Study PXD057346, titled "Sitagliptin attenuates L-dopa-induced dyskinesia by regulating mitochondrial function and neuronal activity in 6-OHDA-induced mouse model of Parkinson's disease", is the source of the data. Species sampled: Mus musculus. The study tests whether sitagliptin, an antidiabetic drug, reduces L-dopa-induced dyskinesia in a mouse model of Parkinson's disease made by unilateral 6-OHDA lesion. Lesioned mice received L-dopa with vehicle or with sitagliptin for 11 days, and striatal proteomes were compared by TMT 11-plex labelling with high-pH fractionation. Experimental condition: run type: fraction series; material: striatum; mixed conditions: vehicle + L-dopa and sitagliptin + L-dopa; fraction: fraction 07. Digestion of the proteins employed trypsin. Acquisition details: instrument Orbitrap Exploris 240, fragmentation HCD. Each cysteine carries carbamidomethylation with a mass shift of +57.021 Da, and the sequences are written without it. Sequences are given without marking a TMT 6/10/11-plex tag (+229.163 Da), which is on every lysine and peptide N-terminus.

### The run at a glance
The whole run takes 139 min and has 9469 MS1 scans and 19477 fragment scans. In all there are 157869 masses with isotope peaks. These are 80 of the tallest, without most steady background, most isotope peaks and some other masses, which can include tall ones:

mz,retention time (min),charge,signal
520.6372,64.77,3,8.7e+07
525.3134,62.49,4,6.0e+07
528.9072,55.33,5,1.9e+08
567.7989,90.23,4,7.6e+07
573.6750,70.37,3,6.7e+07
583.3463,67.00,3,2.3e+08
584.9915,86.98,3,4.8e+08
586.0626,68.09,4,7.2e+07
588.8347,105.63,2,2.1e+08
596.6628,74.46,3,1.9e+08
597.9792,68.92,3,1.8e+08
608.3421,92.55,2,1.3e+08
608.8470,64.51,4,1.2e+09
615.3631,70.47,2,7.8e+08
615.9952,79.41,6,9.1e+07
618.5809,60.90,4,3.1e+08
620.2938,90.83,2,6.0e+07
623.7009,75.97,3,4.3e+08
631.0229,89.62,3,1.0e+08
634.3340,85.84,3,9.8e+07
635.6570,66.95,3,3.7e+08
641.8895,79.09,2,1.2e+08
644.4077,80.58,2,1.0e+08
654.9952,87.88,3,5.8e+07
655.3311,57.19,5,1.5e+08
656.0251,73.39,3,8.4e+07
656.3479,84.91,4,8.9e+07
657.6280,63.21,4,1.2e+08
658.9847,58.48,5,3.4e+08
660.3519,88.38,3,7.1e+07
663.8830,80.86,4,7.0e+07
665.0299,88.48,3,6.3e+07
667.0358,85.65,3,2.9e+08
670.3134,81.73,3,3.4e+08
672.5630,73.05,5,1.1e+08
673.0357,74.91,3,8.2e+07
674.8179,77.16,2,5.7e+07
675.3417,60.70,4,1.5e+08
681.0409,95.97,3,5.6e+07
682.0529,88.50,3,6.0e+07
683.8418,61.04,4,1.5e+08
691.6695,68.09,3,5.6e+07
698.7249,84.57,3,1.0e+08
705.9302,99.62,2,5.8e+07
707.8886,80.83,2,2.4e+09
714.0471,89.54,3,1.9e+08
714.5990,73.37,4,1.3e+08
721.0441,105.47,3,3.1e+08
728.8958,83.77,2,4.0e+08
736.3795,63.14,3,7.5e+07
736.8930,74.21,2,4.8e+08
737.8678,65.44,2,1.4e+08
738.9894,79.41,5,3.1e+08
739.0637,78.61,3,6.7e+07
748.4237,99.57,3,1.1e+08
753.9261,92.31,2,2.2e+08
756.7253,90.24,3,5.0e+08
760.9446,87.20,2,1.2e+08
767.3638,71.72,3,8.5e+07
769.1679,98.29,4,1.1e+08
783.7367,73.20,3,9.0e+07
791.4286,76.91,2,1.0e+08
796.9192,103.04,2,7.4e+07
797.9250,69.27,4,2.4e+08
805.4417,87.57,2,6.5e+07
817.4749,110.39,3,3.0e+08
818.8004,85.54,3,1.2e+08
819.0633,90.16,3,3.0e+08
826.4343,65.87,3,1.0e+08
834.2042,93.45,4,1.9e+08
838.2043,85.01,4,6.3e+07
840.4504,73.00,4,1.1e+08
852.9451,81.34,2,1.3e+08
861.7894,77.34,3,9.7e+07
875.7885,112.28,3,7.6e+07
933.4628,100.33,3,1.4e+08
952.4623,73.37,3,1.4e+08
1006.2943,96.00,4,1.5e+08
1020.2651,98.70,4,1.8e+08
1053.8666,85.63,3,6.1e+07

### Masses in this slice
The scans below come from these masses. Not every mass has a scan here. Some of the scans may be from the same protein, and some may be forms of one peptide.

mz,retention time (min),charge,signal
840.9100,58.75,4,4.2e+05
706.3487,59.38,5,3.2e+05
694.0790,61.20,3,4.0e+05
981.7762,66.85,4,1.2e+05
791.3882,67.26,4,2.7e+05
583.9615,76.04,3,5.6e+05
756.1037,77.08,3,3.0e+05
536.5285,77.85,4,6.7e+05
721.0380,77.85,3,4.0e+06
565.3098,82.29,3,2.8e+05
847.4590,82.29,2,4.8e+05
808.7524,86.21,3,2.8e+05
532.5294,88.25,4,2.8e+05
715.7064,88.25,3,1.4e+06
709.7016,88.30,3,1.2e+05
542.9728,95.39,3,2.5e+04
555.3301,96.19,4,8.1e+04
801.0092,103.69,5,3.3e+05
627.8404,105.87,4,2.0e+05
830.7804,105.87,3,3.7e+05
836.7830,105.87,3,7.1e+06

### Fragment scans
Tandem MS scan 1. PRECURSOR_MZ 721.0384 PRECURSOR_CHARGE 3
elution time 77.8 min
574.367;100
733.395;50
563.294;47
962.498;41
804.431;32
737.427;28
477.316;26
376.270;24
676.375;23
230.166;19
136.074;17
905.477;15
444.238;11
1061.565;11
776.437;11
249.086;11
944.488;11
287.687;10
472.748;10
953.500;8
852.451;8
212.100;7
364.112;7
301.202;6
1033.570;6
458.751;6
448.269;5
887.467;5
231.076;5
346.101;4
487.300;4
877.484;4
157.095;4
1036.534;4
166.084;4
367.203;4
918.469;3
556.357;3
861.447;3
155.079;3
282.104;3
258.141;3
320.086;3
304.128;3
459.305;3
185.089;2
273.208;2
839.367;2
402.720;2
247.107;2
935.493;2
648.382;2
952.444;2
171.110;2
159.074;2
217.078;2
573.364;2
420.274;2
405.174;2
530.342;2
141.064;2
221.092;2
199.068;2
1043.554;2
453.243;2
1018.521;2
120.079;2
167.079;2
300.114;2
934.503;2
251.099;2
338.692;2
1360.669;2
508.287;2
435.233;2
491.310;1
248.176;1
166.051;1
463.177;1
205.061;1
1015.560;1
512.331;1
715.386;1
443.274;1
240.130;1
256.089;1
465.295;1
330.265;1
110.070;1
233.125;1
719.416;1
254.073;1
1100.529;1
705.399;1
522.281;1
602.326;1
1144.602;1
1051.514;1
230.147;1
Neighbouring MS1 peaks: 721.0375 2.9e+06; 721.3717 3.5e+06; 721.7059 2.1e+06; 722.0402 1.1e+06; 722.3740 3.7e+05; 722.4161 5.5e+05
Proposed peptide: AFDLGATGVM[Oxidation]TDYPTK
Match confidence: very high
Protein: Lysophospholipase D GDPD1 (Gdpd1, Q9CRY7)
Fragment ions: imm F at 120.079 | imm Y at 136.074 | int. TG-H2O at 141.064 | int. GV at 157.095 | int. TG at 159.074 | int. LG at 171.110 | int. TD-H2O at 199.068 | int. TD at 217.078 | int. M[Oxidation]T-CO at 221.092 | intact tag at 230.166 | int. M[Oxidation]T-H2O at 231.076 | int. TGV-H2O at 240.130 | int. VM[Oxidation] at 247.107 | int. M[Oxidation]T at 249.086 | int. TGV at 258.141 | a(1) at 273.208 | y(3)++ at 287.687 | b(1) at 301.202 | int. GVM[Oxidation] at 304.128 | int. M[Oxidation]TD-H2O at 346.101 | int. M[Oxidation]TD at 364.112 | y(1) at 376.270 | int. TGVM[Oxidation] at 405.174 | a(2) at 420.274 | b(2) at 448.269 | y(2)-H2O at 459.305 | int. VM[Oxidation]TD at 463.177 | y(2) at 477.316 | y(3)-H2O at 556.357 | b(3) at 563.294 | y(3) at 574.367 | a(4) at 648.382 | b(4) at 676.375 | a(5) at 705.399 | b(5)-H2O at 715.386 | y(4)-H2O at 719.416 | b(5) at 733.395 | y(4) at 737.427 | a(6) at 776.437 | b(6) at 804.431 | y(5) at 852.451 | a(7) at 877.484 | b(7)-H2O at 887.467 | b(7) at 905.477 | a(8) at 934.503 | y(6)-H2O at 935.493 | b(8)-H2O at 944.488 | y(6) at 953.500 | b(8) at 962.498 | a(9) at 1033.570 | y(7)-CH4SO at 1036.534 | b(9)-H2O at 1043.554 | b(9) at 1061.565 | y(7) at 1100.529 | b(10)-CH4SO at 1144.602 | b(12)-CH4SO at 1360.669

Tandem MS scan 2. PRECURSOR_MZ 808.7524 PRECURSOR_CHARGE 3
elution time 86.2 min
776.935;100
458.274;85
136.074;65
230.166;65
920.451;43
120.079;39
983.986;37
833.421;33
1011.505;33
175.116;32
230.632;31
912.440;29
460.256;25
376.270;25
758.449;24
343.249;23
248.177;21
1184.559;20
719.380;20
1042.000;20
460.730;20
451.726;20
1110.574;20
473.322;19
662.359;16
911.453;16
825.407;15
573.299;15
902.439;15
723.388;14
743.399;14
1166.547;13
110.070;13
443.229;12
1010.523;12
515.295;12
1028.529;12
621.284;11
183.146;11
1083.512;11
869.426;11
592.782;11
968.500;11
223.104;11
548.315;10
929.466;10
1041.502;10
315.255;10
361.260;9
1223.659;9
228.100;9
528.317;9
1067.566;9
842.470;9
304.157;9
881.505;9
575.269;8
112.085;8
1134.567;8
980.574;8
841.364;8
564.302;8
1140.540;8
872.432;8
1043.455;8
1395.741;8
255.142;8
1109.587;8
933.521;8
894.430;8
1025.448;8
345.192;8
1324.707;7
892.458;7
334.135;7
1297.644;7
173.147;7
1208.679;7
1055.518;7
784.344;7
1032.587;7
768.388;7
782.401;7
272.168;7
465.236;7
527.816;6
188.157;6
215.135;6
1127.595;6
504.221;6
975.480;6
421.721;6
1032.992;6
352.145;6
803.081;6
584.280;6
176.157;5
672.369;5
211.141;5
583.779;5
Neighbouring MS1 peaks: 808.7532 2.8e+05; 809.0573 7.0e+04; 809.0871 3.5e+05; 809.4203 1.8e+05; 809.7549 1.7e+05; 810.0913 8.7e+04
Proposed peptide: LN[Deamidated]GFGNSYTLVVSGPLDRER
Match confidence: very high
Protein: Protocadherin alpha C2 (Pcdhac2, Q91Y09)
Fragment ions: imm R-NH3 at 112.085 | imm F at 120.079 | imm Y at 136.074 | y(1) at 175.116 | int. PL-CO at 183.146 | int. PL at 211.141 | int. TL at 215.135 | intact tag at 230.166 | y(3)++ at 230.632 | y(2) at 304.157 | a(1) at 315.255 | int. SYT-H2O at 334.135 | b(1) at 343.249 | int. SYT at 352.145 | y(7)++ at 421.721 | y(3)-NH3 at 443.229 | b(2) at 458.274 | y(3) at 460.256 | y(8)++ at 465.236 | b(3) at 515.295 | y(10)++ at 564.302 | b(4) at 662.359 | b(5) at 719.380 | y(6)-NH3 at 768.388 | prec-NH3+++ at 803.081 | y(7)-NH3 at 825.407 | b(6) at 833.421 | a(7) at 892.458 | b(7)-H2O at 902.439 | y(8)-H2O at 911.453 | y(8)-NH3 at 912.440 | b(7) at 920.451 | y(8) at 929.466 | y(18)-NH3++ at 975.480 | y(18)++ at 983.986 | y(9)-H2O at 1010.523 | y(9)-NH3 at 1011.505 | y(9) at 1028.529 | y(19)-NH3++ at 1032.992 | y(19)++ at 1041.502 | y(19)++ isotope at 1042.000 | a(8) at 1055.518 | b(8) at 1083.512 | y(10)-H2O at 1109.587 | y(10)-NH3 at 1110.574 | y(10) at 1127.595 | b(9)-H2O at 1166.547 | b(9) at 1184.559 | y(11)-NH3 at 1223.659 | b(10) at 1297.644 | y(12)-NH3 at 1324.707

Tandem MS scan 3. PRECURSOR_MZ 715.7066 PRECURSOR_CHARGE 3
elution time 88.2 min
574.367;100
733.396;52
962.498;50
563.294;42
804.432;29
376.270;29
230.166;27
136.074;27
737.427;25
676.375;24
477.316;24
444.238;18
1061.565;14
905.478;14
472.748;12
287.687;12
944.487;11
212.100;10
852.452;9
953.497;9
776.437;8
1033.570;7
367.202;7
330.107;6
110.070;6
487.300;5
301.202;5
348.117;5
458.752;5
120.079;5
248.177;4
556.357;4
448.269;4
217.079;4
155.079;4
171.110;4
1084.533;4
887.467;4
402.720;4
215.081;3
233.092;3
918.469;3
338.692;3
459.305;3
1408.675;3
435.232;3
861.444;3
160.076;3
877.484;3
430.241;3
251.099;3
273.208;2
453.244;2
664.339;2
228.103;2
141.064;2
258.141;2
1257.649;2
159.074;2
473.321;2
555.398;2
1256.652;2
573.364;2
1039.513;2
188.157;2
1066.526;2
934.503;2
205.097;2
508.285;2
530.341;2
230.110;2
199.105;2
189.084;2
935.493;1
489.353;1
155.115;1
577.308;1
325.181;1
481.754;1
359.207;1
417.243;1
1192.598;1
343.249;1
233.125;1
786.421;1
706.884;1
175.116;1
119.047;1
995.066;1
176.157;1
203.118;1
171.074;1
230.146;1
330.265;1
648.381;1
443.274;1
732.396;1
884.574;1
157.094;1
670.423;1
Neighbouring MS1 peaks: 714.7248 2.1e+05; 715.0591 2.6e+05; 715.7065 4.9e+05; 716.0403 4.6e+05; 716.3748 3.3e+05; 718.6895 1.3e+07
Relative to scan 1, the neutral mass is about 16.00 Da lighter. Shared peaks include scan 1's b(9), y(1), y(2), y(3), y(3)++, y(4), y(5) and y(6). Moved by the same mass: that scan's y(7) to 1084.533.
Proposed peptide: AFDLGATGVMTDYPTK
Match confidence: very high
Protein: Lysophospholipase D GDPD1 (Gdpd1, Q9CRY7)
Fragment ions: imm F at 120.079 | imm Y at 136.074 | int. TG-H2O at 141.064 | int. GV at 157.094 | int. TG at 159.074 | int. LG at 171.110 | int. TD-CO at 189.084 | int. PT at 199.105 | int. MT-CO at 205.097 | int. GAT-H2O at 212.100 | int. MT-H2O at 215.081 | int. TD at 217.079 | int. GAT at 230.110 | intact tag at 230.166 | int. MT at 233.092 | int. TGV at 258.141 | a(1) at 273.208 | y(3)++ at 287.687 | b(1) at 301.202 | int. MTD-H2O at 330.107 | int. MTD at 348.117 | y(1) at 376.270 | b(2) at 448.269 | y(2)-H2O at 459.305 | y(2) at 477.316 | y(3)-H2O at 556.357 | b(3) at 563.294 | y(3) at 574.367 | a(4) at 648.381 | b(4) at 676.375 | b(5) at 733.396 | y(4) at 737.427 | a(6) at 776.437 | b(6)-H2O at 786.421 | b(6) at 804.432 | y(5) at 852.452 | a(7) at 877.484 | b(7)-H2O at 887.467 | b(7) at 905.478 | a(8) at 934.503 | y(6)-H2O at 935.493 | b(8)-H2O at 944.487 | y(6) at 953.497 | b(8) at 962.498 | a(9) at 1033.570 | b(9) at 1061.565 | y(7)-H2O at 1066.526 | y(7) at 1084.533 | b(10) at 1192.598 | b(12) at 1408.675

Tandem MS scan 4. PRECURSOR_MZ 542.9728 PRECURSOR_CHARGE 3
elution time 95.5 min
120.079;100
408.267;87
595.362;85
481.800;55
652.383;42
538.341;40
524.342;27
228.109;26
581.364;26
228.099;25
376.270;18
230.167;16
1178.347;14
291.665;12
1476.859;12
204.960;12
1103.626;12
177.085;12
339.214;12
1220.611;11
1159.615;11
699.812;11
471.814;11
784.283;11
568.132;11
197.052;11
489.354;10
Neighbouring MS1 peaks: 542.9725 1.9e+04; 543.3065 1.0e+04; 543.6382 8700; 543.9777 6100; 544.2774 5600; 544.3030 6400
Proposed peptide: LKDFLNNFSA
Match confidence: very high
Protein: Lysophospholipase D GDPD1 (Gdpd1, Q9CRY7)
Fragment ions: imm F at 120.079 | y(2) at 177.085 | intact tag at 230.167 | b(3)++ at 408.267 | b(4)++ at 481.800 | b(5)++ at 538.341 | b(6)++ at 595.362 | b(7)++ at 652.383

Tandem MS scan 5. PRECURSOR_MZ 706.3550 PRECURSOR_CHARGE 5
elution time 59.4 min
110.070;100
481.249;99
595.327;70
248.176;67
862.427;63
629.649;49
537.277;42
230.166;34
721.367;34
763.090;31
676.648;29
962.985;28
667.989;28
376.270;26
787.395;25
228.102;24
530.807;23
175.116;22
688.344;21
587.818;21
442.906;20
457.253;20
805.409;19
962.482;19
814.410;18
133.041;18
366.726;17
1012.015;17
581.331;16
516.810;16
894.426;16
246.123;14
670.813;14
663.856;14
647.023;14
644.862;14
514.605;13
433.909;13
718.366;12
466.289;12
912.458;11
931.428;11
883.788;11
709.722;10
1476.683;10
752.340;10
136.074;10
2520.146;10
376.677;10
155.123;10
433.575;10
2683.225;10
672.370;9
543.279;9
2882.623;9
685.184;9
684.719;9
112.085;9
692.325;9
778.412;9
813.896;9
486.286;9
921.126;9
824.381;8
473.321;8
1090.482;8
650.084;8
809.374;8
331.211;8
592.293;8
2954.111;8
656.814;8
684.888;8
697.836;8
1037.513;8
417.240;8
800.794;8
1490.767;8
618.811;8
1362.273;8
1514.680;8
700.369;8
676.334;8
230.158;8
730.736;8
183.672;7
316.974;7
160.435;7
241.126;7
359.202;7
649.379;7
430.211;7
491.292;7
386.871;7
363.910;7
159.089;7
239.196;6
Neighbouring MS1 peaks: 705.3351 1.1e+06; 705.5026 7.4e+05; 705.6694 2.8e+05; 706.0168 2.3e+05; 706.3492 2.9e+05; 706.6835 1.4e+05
Proposed peptide: no reliable match

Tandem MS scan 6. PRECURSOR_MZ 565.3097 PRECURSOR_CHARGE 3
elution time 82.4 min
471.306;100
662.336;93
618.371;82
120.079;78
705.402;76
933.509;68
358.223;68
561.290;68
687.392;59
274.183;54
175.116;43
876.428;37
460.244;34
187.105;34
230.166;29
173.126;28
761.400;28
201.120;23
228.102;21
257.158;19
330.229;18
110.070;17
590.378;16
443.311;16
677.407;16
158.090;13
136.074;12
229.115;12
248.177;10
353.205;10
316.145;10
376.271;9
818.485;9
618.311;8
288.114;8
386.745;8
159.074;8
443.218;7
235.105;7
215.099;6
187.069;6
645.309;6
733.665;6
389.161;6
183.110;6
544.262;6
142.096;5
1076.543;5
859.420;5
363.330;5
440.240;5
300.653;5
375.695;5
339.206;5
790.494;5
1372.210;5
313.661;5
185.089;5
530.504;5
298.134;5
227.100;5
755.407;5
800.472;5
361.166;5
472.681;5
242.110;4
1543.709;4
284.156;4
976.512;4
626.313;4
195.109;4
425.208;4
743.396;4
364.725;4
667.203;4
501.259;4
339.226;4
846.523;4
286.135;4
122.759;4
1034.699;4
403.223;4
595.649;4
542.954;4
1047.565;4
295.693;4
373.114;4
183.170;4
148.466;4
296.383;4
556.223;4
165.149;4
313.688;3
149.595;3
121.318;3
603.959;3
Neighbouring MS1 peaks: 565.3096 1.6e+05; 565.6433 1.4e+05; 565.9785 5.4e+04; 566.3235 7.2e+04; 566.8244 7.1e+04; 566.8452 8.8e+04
Proposed peptide: QLFSIDVTTGEVR
Match confidence: very high
Protein: Protocadherin alpha C2 (Pcdhac2, Q91Y09)
Fragment ions: imm F at 120.079 | y(1)-NH3 at 158.090 | int. TG at 159.074 | int. SI-CO at 173.126 | y(1) at 175.116 | int. SI-H2O at 183.110 | int. GE at 187.069 | int. DV-CO at 187.105 | int. SI at 201.120 | int. DV at 215.099 | int. ID at 229.115 | intact tag at 230.166 | int. FS at 235.105 | y(2)-NH3 at 257.158 | y(2) at 274.183 | int. GEV at 286.135 | int. TGE at 288.114 | int. SID-H2O at 298.134 | int. SID at 316.145 | a(1) at 330.229 | b(1) at 358.223 | int. TTGE at 389.161 | y(3) at 403.223 | y(4)-NH3 at 443.218 | a(2) at 443.311 | y(4) at 460.244 | b(2) at 471.306 | y(5)-NH3 at 544.262 | y(5) at 561.290 | a(3) at 590.378 | b(3) at 618.371 | y(6)-NH3 at 645.309 | y(6) at 662.336 | a(4) at 677.407 | b(4)-H2O at 687.392 | b(4) at 705.402 | y(7)-H2O at 743.396 | y(7) at 761.400 | a(5) at 790.494 | b(5)-H2O at 800.472 | b(5) at 818.485 | y(8) at 876.428 | b(6) at 933.509 | y(10) at 1076.543

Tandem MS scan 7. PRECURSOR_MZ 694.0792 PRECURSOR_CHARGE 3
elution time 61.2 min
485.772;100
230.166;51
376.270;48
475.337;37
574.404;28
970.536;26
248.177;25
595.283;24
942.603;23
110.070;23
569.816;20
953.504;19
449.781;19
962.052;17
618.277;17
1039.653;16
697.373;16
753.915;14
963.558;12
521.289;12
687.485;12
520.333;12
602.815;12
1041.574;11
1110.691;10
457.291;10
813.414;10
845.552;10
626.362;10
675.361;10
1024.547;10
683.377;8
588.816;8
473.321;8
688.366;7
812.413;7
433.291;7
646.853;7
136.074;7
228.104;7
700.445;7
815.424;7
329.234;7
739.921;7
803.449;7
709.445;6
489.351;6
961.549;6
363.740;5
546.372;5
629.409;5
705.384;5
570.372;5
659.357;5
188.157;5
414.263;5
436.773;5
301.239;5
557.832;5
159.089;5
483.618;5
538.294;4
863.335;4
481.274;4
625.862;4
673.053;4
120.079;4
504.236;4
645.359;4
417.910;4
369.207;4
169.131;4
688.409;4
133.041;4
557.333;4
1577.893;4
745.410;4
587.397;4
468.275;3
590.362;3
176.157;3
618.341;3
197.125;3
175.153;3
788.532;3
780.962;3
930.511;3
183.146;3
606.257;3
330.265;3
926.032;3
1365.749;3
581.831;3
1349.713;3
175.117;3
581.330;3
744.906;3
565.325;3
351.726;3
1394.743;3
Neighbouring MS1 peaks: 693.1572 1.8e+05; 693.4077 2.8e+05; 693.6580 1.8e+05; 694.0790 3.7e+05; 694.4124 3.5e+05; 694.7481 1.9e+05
Proposed peptide: VQLREDAPPGTLVVK
Match confidence: very high
Protein: Protocadherin alpha C2 (Pcdhac2, Q91Y09)
Fragment ions: intact tag at 230.166 | a(1) at 301.239 | b(1) at 329.234 | b(4)++ at 363.740 | int. PGTL at 369.207 | y(1) at 376.270 | b(2) at 457.291 | int. PGTLV at 468.275 | y(2) at 475.337 | b(6)++ at 485.772 | y(8)++ at 520.333 | b(7)++ at 521.289 | int. PPGTLV at 565.325 | b(8)++ at 569.816 | b(3) at 570.372 | y(3) at 574.404 | b(9)++ at 618.341 | b(10)++ at 646.853 | y(4) at 687.485 | b(11)-H2O++ at 688.366 | prec-NH3+++ at 688.409 | b(11)++ at 697.373 | b(4)-NH3 at 709.445 | b(12)-H2O++ at 744.906 | b(12)-H2O++ isotope at 745.410 | b(12)++ at 753.915 | y(5) at 788.532 | b(13)++ at 803.449 | y(6) at 845.552 | y(7) at 942.603 | b(6)-NH3 at 953.504 | b(6) at 970.536 | b(7)-NH3 at 1024.547 | y(8) at 1039.653 | b(7) at 1041.574 | y(9) at 1110.691

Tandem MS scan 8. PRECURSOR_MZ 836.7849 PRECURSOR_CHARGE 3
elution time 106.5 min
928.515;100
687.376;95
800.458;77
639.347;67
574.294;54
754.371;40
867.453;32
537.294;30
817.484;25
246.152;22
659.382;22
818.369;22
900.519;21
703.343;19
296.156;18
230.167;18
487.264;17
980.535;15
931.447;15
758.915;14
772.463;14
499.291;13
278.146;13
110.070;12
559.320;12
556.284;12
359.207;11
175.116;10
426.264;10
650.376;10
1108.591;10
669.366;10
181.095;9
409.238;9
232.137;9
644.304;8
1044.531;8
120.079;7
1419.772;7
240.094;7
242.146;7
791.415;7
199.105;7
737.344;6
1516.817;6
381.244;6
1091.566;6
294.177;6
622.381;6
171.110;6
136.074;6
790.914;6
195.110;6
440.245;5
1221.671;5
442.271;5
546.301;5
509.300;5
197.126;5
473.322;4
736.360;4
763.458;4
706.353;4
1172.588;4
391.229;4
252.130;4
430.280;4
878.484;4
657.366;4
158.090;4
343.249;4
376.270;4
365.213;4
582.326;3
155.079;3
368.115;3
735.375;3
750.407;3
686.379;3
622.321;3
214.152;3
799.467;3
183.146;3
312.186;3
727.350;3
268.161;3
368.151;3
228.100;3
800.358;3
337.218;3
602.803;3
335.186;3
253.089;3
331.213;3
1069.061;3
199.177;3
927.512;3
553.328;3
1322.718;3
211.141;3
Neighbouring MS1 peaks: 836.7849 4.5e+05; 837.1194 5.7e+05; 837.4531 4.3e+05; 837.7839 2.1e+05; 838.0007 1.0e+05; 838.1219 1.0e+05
Proposed peptide: EQSLLQPPTLQLLN[Deamidated]GM[Oxidation]GPLGR
Match confidence: very high
Protein: Serine/threonine-protein kinase SIK3 (Sik3, Q6P4S6)
Fragment ions: int. GP at 155.079 | y(1)-NH3 at 158.090 | int. LG at 171.110 | y(1) at 175.116 | int. PT-H2O at 181.095 | int. PL-CO at 183.146 | int. PP at 195.110 | int. PT at 199.105 | int. PL at 211.141 | int. LQ-CO at 214.152 | intact tag at 230.167 | y(2) at 232.137 | int. LQ at 242.146 | int. GPL at 268.161 | int. PPT-H2O at 278.146 | int. PTL-H2O at 294.177 | int. PPT at 296.156 | int. PTL at 312.186 | a(1) at 331.213 | b(1) at 359.207 | int. PPTL at 409.238 | int. PTLQ at 440.245 | y(4) at 442.271 | b(2) at 487.264 | y(5) at 499.291 | int. PPTLQ at 537.294 | a(3) at 546.301 | int. PTLQL at 553.328 | b(3)-H2O at 556.284 | b(3) at 574.294 | y(6)-CH4SO at 582.326 | y(7)-CH4SO at 639.347 | int. PPTLQL at 650.376 | a(4) at 659.382 | b(4)-H2O at 669.366 | b(4) at 687.376 | y(7) at 703.343 | y(8)-CH4SO at 754.371 | y(15)-CH4SO++ at 758.915 | a(5) at 772.463 | y(15)++ at 790.914 | y(15)++ isotope at 791.415 | b(5) at 800.458 | y(8) at 818.369 | y(9)-CH4SO at 867.453 | a(6) at 900.519 | b(6) at 928.515 | y(9) at 931.447 | y(10)-CH4SO at 980.535 | y(10) at 1044.531 | y(11)-CH4SO at 1108.591 | y(11) at 1172.588 | y(12)-CH4SO at 1221.671 | y(13)-CH4SO at 1322.718 | y(14)-CH4SO at 1419.772 | y(15)-CH4SO at 1516.817

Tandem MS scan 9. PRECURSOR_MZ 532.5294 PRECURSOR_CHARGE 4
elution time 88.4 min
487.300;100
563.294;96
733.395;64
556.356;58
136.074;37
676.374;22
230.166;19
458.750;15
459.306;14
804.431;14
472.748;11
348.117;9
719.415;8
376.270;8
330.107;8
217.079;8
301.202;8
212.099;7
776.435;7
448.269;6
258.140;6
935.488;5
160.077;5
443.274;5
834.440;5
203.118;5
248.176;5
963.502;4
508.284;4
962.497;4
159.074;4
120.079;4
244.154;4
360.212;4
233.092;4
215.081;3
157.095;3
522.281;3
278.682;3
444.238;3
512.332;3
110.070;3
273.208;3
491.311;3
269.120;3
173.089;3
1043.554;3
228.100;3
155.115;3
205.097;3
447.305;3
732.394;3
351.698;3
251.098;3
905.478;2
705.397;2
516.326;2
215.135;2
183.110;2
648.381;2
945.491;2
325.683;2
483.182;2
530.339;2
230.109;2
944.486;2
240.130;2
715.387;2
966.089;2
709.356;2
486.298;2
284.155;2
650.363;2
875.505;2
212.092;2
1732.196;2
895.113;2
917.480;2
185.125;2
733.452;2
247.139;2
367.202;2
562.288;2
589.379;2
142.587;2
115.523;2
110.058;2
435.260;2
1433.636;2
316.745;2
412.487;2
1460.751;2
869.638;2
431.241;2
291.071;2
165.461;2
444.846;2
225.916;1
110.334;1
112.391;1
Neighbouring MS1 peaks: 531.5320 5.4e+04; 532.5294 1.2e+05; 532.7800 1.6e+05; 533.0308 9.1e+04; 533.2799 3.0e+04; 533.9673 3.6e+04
Compared with scan 3, this peptide measures about 18.01 Da lighter. Recurring here: that scan's b(2), b(3), b(4), b(5), b(6), b(7), b(8) and y(1). Shifted by that mass, divided by the ion's charge: scan 3's y(2) to 459.306, y(3) to 556.356, y(3)++ to 278.682, y(4) to 719.415, y(5) to 834.440.
Proposed peptide: AFDLGATGVMTDYPT[Dehydrated]K
Match confidence: high
Protein: Lysophospholipase D GDPD1 (Gdpd1, Q9CRY7)
Fragment ions: imm F at 120.079 | imm Y at 136.074 | int. GV at 157.095 | int. TG at 159.074 | int. AT at 173.089 | int. MT-CO at 205.097 | int. GAT-H2O at 212.099 | int. MT-H2O at 215.081 | int. TD at 217.079 | int. GAT at 230.109 | intact tag at 230.166 | int. MT at 233.092 | int. TGV-H2O at 240.130 | int. TGV at 258.140 | a(1) at 273.208 | y(3)++ at 278.682 | b(1) at 301.202 | int. MTD-H2O at 330.107 | int. MTD at 348.117 | y(4)-NH3++ at 351.698 | y(4)++ at 360.212 | y(1) at 376.270 | b(2) at 448.269 | y(2) at 459.306 | y(3) at 556.356 | b(3) at 563.294 | a(4) at 648.381 | b(4) at 676.374 | a(5) at 705.397 | b(5)-H2O at 715.387 | y(4) at 719.415 | b(5) at 733.395 | a(6) at 776.435 | b(6) at 804.431 | y(5) at 834.440 | b(7) at 905.478 | y(6)-H2O at 917.480 | y(6) at 935.488 | b(8)-H2O at 944.486 | b(8)-H2O isotope at 945.491 | b(8) at 962.497 | b(8) isotope at 963.502 | b(9)-H2O at 1043.554

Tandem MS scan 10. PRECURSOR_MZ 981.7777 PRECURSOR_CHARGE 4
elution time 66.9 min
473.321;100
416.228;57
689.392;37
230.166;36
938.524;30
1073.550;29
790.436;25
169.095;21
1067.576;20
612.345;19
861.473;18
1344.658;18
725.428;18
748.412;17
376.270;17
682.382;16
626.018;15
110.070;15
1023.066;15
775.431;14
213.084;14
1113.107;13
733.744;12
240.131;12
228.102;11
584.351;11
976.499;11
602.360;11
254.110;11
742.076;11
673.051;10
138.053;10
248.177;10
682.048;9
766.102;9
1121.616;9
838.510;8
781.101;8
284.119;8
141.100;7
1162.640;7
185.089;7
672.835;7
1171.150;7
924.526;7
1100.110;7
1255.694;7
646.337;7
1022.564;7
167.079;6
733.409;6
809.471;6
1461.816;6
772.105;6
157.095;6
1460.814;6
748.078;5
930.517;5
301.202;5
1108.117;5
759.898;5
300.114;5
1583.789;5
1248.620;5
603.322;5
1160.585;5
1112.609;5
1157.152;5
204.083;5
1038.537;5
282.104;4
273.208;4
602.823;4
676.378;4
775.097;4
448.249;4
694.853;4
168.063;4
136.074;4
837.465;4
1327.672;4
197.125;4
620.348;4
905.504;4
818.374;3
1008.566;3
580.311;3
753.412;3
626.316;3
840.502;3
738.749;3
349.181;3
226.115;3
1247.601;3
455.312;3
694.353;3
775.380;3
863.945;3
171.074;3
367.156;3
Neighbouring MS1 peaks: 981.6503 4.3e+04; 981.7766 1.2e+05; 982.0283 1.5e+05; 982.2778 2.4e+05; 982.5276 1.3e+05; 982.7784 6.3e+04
Proposed peptide: ADPVLLNN[Deamidated]HSNLKPAPTVPAAPSSPDATSEPK
Match confidence: low
Other contenders: ADPVLLN[Deamidated]NHSNLKPAPTVPAAPSSPDATSEPK (low)
These differ only in where the modification sits.
Protein: Cell cycle exit and neuronal differentiation protein 1 (Cend1, Q9JKC6)
Fragment ions for the first candidate: imm H at 110.070 | int. PA-CO at 141.100 | int. PS-CO at 157.095 | int. PS-H2O at 167.079 | int. PA at 169.095 | int. PS at 185.089 | int. PV at 197.125 | int. DP at 213.084 | intact tag at 230.166 | int. PAA at 240.131 | a(1) at 273.208 | int. SPD-H2O at 282.104 | int. PDA at 284.119 | int. SPD at 300.114 | b(1) at 301.202 | y(1) at 376.270 | b(2) at 416.228 | y(2)-H2O at 455.312 | y(2) at 473.321 | y(3)-H2O at 584.351 | y(3) at 602.360 | b(9)++ at 602.823 | b(9)++ isotope at 603.322 | b(4) at 612.345 | b(13)+++ at 626.018 | b(10)++ at 646.337 | y(11)++ at 672.835 | b(15)+++ at 682.048 | b(15)+++ isotope at 682.382 | y(4) at 689.392 | b(11)-H2O++ at 694.353 | b(11)-H2O++ isotope at 694.853 | b(5) at 725.428 | b(17)+++ at 748.078 | b(12)++ at 759.898 | b(18)+++ at 781.101 | y(5) at 790.436 | b(6) at 838.510 | y(6) at 861.473 | b(13)++ at 938.524 | y(7) at 976.499 | b(15)++ at 1022.564 | b(15)++ isotope at 1023.066 | b(8) at 1067.576 | y(8) at 1073.550 | b(17)-H2O++ at 1112.609 | b(17)-NH3++ at 1113.107 | b(17)++ at 1121.616 | y(9) at 1160.585 | b(18)-NH3++ at 1162.640 | b(18)++ at 1171.150 | y(10) at 1247.601 | y(11) at 1344.658 | y(14) at 1583.789

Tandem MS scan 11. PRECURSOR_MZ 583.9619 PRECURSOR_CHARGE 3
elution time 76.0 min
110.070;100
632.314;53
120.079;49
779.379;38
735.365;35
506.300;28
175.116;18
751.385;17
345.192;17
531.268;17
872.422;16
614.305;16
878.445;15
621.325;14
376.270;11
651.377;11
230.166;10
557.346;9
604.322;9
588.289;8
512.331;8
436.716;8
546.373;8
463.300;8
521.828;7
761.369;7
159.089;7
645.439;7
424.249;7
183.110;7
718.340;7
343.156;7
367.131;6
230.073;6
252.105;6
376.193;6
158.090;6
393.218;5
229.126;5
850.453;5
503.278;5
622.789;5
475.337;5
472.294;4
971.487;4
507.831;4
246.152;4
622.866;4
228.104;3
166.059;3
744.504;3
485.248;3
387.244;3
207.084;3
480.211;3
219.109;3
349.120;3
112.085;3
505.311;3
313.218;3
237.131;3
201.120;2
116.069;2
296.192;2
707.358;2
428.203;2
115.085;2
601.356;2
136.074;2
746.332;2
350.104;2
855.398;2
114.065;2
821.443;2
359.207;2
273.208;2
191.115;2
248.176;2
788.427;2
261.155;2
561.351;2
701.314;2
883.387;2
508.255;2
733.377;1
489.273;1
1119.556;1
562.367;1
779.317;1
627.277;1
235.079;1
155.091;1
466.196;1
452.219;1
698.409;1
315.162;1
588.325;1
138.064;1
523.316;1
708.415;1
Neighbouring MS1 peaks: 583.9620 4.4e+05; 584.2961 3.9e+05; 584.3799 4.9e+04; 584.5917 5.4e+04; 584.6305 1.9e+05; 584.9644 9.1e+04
Proposed peptide: DWTFVHNDIFAR
Match confidence: very high
Protein: Ribosome biogenesis protein SLX9 homolog (Slx9, P58468)
Fragment ions: imm H at 110.070 | imm R-NH3 at 112.085 | imm F at 120.079 | y(1)-NH3 at 158.090 | imm W at 159.089 | y(1) at 175.116 | int. FA-CO at 191.115 | int. FA at 219.109 | y(2)-NH3 at 229.126 | int. ND at 230.073 | intact tag at 230.166 | int. VH at 237.131 | y(2) at 246.152 | int. HN at 252.105 | int. IF at 261.155 | int. NDI at 343.156 | b(1) at 345.192 | int. HND at 367.131 | y(3)-NH3 at 376.193 | y(3) at 393.218 | y(7)-NH3++ at 428.203 | y(7)++ at 436.716 | int. VHND at 466.196 | int. HNDI at 480.211 | y(4)-NH3 at 489.273 | a(2) at 503.278 | y(4) at 506.300 | b(6)++ at 508.255 | b(2) at 531.268 | a(3) at 604.322 | b(3)-H2O at 614.305 | y(5) at 621.325 | b(8)++ at 622.789 | b(3) at 632.314 | y(6)-NH3 at 718.340 | y(6) at 735.365 | a(4) at 751.385 | b(4)-H2O at 761.369 | b(4) at 779.379 | a(5) at 850.453 | y(7)-NH3 at 855.398 | y(7) at 872.422 | b(5) at 878.445 | y(8) at 971.487

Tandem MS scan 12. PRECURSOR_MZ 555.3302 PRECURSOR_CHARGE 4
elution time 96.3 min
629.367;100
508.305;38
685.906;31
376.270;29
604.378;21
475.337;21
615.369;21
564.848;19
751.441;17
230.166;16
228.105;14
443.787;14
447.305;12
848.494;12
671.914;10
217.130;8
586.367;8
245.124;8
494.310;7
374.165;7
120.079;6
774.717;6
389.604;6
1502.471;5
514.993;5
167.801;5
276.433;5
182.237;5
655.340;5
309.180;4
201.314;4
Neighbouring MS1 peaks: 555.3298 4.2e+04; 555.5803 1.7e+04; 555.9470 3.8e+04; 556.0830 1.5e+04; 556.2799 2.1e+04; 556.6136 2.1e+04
Proposed peptide: DALKELELPFEVK
Match confidence: very high
Protein: Vacuolar protein sorting 13D (Vps13d, B1ART2)
Fragment ions: imm F at 120.079 | int. PF-CO at 217.130 | intact tag at 230.166 | int. PF at 245.124 | int. PFE at 374.165 | y(1) at 376.270 | b(4)++ at 443.787 | y(2) at 475.337 | b(5)++ at 508.305 | b(6)++ at 564.848 | y(3)-H2O at 586.367 | y(3) at 604.378 | b(7)++ at 629.367 | b(8)++ at 685.906 | y(4) at 751.441 | y(5) at 848.494

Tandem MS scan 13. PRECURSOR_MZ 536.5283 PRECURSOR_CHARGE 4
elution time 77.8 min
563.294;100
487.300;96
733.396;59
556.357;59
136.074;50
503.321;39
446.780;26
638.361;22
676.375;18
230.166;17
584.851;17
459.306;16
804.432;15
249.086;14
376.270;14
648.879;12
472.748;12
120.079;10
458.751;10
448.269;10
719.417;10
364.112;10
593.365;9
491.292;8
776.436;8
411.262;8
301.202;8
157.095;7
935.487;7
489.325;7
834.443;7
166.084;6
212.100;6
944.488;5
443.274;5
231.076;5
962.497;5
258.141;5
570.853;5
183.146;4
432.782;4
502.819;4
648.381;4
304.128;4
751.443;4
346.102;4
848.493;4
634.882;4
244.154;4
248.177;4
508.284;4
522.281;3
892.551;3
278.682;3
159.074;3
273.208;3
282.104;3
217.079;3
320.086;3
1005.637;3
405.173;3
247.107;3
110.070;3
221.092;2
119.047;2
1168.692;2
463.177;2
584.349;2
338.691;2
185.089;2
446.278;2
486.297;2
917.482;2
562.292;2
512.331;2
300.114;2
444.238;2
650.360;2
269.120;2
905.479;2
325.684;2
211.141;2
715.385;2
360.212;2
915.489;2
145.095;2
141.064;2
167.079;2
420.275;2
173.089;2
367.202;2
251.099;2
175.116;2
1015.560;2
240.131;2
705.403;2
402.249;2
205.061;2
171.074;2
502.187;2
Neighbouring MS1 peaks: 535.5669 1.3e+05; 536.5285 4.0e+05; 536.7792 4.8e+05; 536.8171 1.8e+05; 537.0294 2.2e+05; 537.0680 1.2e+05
Relative to scan 9, this peptide measures about 16.00 Da heavier. The peaks in common include that scan's y(1), y(2), y(3), y(3)++, y(4), y(4)++, y(5) and y(6).
Proposed peptide: AFDLGATGVM[Oxidation]TDYPT[Dehydrated]K
Match confidence: high
Protein: Lysophospholipase D GDPD1 (Gdpd1, Q9CRY7)
Fragment ions: imm F at 120.079 | imm Y at 136.074 | int. TG-H2O at 141.064 | int. AT-CO at 145.095 | int. GV at 157.095 | int. TG at 159.074 | int. AT at 173.089 | int. TD at 217.079 | int. M[Oxidation]T-CO at 221.092 | intact tag at 230.166 | int. M[Oxidation]T-H2O at 231.076 | int. TGV-H2O at 240.131 | int. VM[Oxidation] at 247.107 | int. M[Oxidation]T at 249.086 | int. TGV at 258.141 | a(1) at 273.208 | y(3)++ at 278.682 | b(1) at 301.202 | int. GVM[Oxidation] at 304.128 | int. M[Oxidation]TD-H2O at 346.102 | y(4)++ at 360.212 | int. M[Oxidation]TD at 364.112 | y(1) at 376.270 | int. TGVM[Oxidation] at 405.173 | a(2) at 420.275 | b(2) at 448.269 | y(2) at 459.306 | int. VM[Oxidation]TD at 463.177 | y(3) at 556.357 | b(3) at 563.294 | a(4) at 648.381 | b(4) at 676.375 | a(5) at 705.403 | b(5)-H2O at 715.385 | y(4) at 719.417 | b(5) at 733.396 | a(6) at 776.436 | b(6) at 804.432 | y(5) at 834.443 | b(7) at 905.479 | y(6)-H2O at 917.482 | y(6) at 935.487 | b(8)-H2O at 944.488 | b(8) at 962.497

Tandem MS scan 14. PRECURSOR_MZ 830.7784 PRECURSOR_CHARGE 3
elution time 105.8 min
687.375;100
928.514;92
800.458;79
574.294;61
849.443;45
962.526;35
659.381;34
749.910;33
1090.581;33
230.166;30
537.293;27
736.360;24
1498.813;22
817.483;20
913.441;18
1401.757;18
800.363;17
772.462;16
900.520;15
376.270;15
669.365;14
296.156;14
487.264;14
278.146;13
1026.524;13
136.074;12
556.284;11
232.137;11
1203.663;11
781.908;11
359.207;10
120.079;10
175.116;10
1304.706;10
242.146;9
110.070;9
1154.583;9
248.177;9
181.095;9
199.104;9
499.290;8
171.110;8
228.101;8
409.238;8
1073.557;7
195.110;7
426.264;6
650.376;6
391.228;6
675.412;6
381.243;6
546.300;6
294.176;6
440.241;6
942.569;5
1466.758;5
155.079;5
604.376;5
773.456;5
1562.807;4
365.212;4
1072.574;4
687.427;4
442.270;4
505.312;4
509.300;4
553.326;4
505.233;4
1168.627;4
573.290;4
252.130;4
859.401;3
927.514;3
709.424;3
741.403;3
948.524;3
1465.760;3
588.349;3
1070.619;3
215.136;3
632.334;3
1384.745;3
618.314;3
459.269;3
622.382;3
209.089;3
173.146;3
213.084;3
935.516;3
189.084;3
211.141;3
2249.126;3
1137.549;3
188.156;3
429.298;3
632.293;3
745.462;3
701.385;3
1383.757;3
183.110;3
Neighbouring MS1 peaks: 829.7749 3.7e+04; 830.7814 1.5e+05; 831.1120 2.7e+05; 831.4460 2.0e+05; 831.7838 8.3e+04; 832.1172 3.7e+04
Relative to scan 8, this peptide measures about 18.02 Da lighter. Shared peaks include that scan's b(3), b(4), b(5), b(6), y(1), y(2), y(4) and y(5). Shifted by that mass, divided by the ion's charge: scan 8's y(8) to 800.363, y(9) to 913.441, y(10) to 1026.524, y(11) to 1154.583, y(15)++ to 781.908.
Proposed peptide: EQSLLQPPTLQLLN[Ammonia-loss]GM[Oxidation]GPLGR
Match confidence: moderate
Protein: Serine/threonine-protein kinase SIK3 (Sik3, Q6P4S6), if the peptide is right
Fragment ions: int. GP at 155.079 | int. LG at 171.110 | y(1) at 175.116 | int. PT-H2O at 181.095 | int. PP at 195.110 | int. PT at 199.104 | int. PL at 211.141 | int. TL at 215.136 | intact tag at 230.166 | y(2) at 232.137 | int. LQ at 242.146 | int. PPT-H2O at 278.146 | int. PPT at 296.156 | b(1) at 359.207 | int. PPTL at 409.238 | int. PTLQ at 440.241 | y(4) at 442.270 | a(2) at 459.269 | b(2) at 487.264 | y(5) at 499.290 | int. PPTLQ at 537.293 | a(3) at 546.300 | int. PTLQL at 553.326 | b(3)-H2O at 556.284 | b(3) at 574.294 | int. PPTLQL at 650.376 | a(4) at 659.381 | b(4)-H2O at 669.365 | b(4) at 687.375 | y(8)-CH4SO at 736.360 | y(15)-CH4SO++ at 749.910 | a(5) at 772.462 | y(15)++ at 781.908 | y(8) at 800.363 | b(5) at 800.458 | y(9)-CH4SO at 849.443 | a(6) at 900.520 | y(9) at 913.441 | b(6) at 928.514 | y(10)-CH4SO at 962.526 | y(10) at 1026.524 | y(11)-CH4SO at 1090.581 | y(11)-NH3 at 1137.549 | y(11) at 1154.583 | y(12)-CH4SO at 1203.663 | y(13)-CH4SO at 1304.706 | y(14)-CH4SO at 1401.757 | y(14) at 1465.760 | y(14) isotope at 1466.758 | y(15)-CH4SO at 1498.813 | y(15) at 1562.807

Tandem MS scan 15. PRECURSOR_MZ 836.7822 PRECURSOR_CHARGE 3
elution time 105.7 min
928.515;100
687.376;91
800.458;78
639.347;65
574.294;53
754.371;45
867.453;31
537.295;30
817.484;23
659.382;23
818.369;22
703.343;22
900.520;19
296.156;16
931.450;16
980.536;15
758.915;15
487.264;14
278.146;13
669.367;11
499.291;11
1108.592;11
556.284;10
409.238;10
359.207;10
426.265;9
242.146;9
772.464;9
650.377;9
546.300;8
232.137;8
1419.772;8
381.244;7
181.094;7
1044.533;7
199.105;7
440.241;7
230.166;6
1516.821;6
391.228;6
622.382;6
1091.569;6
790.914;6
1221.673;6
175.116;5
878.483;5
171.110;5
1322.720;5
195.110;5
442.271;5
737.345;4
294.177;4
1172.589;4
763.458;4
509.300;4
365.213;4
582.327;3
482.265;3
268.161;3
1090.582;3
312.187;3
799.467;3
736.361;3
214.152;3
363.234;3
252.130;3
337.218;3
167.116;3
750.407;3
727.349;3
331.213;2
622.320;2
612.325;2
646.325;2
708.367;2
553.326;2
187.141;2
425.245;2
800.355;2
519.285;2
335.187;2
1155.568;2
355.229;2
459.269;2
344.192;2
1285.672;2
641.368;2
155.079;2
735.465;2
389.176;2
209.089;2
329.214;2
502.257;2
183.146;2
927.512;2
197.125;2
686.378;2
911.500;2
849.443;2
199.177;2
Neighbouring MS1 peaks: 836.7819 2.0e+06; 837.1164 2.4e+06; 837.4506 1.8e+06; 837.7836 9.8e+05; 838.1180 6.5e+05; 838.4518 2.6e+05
Same precursor as scan 8. Recurring here: that scan's y(4), y(5), y(7), y(8), y(9), y(10), y(11) and y(15)++.
Proposed peptide: EQSLLQPPTLQLLN[Deamidated]GM[Oxidation]GPLGR
Match confidence: very high
Protein: Serine/threonine-protein kinase SIK3 (Sik3, Q6P4S6)
Fragment ions: int. GP at 155.079 | int. PP-CO at 167.116 | int. LG at 171.110 | y(1) at 175.116 | int. PT-H2O at 181.094 | int. PP at 195.110 | int. PT at 199.105 | int. LQ-CO at 214.152 | intact tag at 230.166 | y(2) at 232.137 | int. LQ at 242.146 | int. GPL at 268.161 | int. PPT-H2O at 278.146 | int. PTL-H2O at 294.177 | int. PPT at 296.156 | int. PTL at 312.187 | a(1) at 331.213 | int. LLQ at 355.229 | b(1) at 359.207 | int. PPTL at 409.238 | y(4)-NH3 at 425.245 | int. PTLQ at 440.241 | y(4) at 442.271 | a(2) at 459.269 | y(5)-NH3 at 482.265 | b(2) at 487.264 | y(5) at 499.291 | int. PPTLQ at 537.295 | a(3) at 546.300 | int. PTLQL at 553.326 | b(3)-H2O at 556.284 | b(3) at 574.294 | y(6)-CH4SO at 582.327 | y(7)-CH4SO at 639.347 | y(6) at 646.325 | int. PPTLQL at 650.377 | a(4) at 659.382 | b(4)-H2O at 669.367 | b(4) at 687.376 | y(7) at 703.343 | y(8)-CH4SO at 754.371 | y(15)-CH4SO++ at 758.915 | a(5) at 772.464 | y(15)++ at 790.914 | b(5) at 800.458 | y(8) at 818.369 | y(9)-CH4SO at 867.453 | a(6) at 900.520 | b(6) at 928.515 | y(9) at 931.450 | y(10)-CH4SO at 980.536 | y(10) at 1044.533 | y(11)-CH4SO at 1108.592 | y(11)-NH3 at 1155.568 | y(11) at 1172.589 | y(12)-CH4SO at 1221.673 | y(12) at 1285.672 | y(13)-CH4SO at 1322.720 | y(14)-CH4SO at 1419.772 | y(15)-CH4SO at 1516.821

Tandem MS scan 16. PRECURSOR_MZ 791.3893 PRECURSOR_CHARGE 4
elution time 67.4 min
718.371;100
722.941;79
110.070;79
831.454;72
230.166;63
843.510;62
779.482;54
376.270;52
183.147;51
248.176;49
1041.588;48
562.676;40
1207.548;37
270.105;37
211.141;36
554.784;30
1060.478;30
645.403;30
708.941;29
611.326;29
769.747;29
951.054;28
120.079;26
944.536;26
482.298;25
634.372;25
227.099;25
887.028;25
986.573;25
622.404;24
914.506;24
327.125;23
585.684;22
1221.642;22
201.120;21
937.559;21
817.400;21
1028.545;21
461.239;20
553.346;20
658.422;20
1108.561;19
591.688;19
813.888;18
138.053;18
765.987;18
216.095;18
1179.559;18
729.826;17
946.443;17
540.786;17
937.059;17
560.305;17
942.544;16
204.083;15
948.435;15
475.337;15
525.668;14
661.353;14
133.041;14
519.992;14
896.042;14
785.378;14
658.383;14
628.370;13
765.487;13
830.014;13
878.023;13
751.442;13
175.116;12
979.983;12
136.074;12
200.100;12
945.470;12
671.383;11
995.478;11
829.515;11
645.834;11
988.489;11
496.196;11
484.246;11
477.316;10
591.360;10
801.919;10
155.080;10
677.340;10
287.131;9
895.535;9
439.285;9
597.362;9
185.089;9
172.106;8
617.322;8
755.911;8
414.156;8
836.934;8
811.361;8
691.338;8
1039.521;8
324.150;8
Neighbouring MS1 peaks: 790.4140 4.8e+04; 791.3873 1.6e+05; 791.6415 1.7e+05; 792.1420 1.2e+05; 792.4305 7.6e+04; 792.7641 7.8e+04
Proposed peptide: GCHNSPLLLCTSGPGDPEPLLGTVSQAR
Match confidence: very high
Protein: Serine/threonine-protein kinase SIK3 (Sik3, Q6P4S6)
Fragment ions: imm H at 110.070 | imm C(cam) at 133.041 | y(1) at 175.116 | intact tag at 230.166 | int. PGD at 270.105 | int. SQA at 287.131 | int. PEP at 324.150 | int. GPGD at 327.125 | y(4) at 461.239 | int. PGDPE at 496.196 | b(8)++ at 554.784 | y(5) at 560.305 | b(9)++ at 611.326 | y(6) at 661.353 | b(10)++ at 691.338 | y(7) at 718.371 | b(12)++ at 785.378 | b(13)++ at 813.888 | y(8) at 831.454 | y(9) at 944.536 | b(16)++ at 948.435 | b(7) at 995.478 | y(10) at 1041.588 | b(8) at 1108.561 | b(9) at 1221.642

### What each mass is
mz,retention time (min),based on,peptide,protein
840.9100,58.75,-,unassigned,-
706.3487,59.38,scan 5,unassigned,-
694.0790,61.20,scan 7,VQLREDAPPGTLVVK,Pcdhac2
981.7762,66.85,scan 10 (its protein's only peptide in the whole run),ADPVLLNN[Deamidated]HSNLKPAPTVPAAPSSPDATSEPK (site uncertain),Cend1 (rests on one peptide)
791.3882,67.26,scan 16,GCHNSPLLLCTSGPGDPEPLLGTVSQAR,Sik3
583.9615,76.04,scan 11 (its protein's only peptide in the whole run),DWTFVHNDIFAR,Slx9 (rests on one peptide)
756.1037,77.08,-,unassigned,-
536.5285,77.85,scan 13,AFDLGATGVM[Oxidation]TDYPT[Dehydrated]K,Gdpd1
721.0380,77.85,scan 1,AFDLGATGVM[Oxidation]TDYPTK,Gdpd1
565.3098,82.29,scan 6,QLFSIDVTTGEVR,Pcdhac2
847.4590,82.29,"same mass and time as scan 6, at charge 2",QLFSIDVTTGEVR,Pcdhac2
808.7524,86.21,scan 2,LN[Deamidated]GFGNSYTLVVSGPLDRER,Pcdhac2
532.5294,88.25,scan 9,AFDLGATGVMTDYPT[Dehydrated]K,Gdpd1
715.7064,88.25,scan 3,AFDLGATGVMTDYPTK,Gdpd1
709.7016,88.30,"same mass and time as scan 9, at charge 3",AFDLGATGVMTDYPT[Dehydrated]K,Gdpd1
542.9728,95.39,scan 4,LKDFLNNFSA,Gdpd1
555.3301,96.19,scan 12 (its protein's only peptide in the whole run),DALKELELPFEVK,Vps13d (rests on one peptide)
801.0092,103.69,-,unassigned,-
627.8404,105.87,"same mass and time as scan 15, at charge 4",EQSLLQPPTLQLLN[Deamidated]GM[Oxidation]GPLGR,Sik3
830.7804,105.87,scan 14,EQSLLQPPTLQLLN[Ammonia-loss]GM[Oxidation]GPLGR (uncertain),"Sik3, if the peptide is right"
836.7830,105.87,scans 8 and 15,EQSLLQPPTLQLLN[Deamidated]GM[Oxidation]GPLGR,Sik3

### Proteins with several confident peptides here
- Scans 1, 3, 4, 9 and 13: 2 peptides of Lysophospholipase D GDPD1 (Gdpd1, Q9CRY7). These scans cover residues 289-314 of its 314 residues.
- Scans 2, 6 and 7: 3 peptides of Protocadherin alpha C2 (Pcdhac2, Q91Y09). These scans cover residues 263-277, 305-317 and 411-430 of its 1006 residues.
- Scans 8, 15 and 16: 2 peptides of Serine/threonine-protein kinase SIK3 (Sik3, Q6P4S6). These scans cover residues 528-548 and 1168-1195 of its 1369 residues. Scan 14 may belong here too.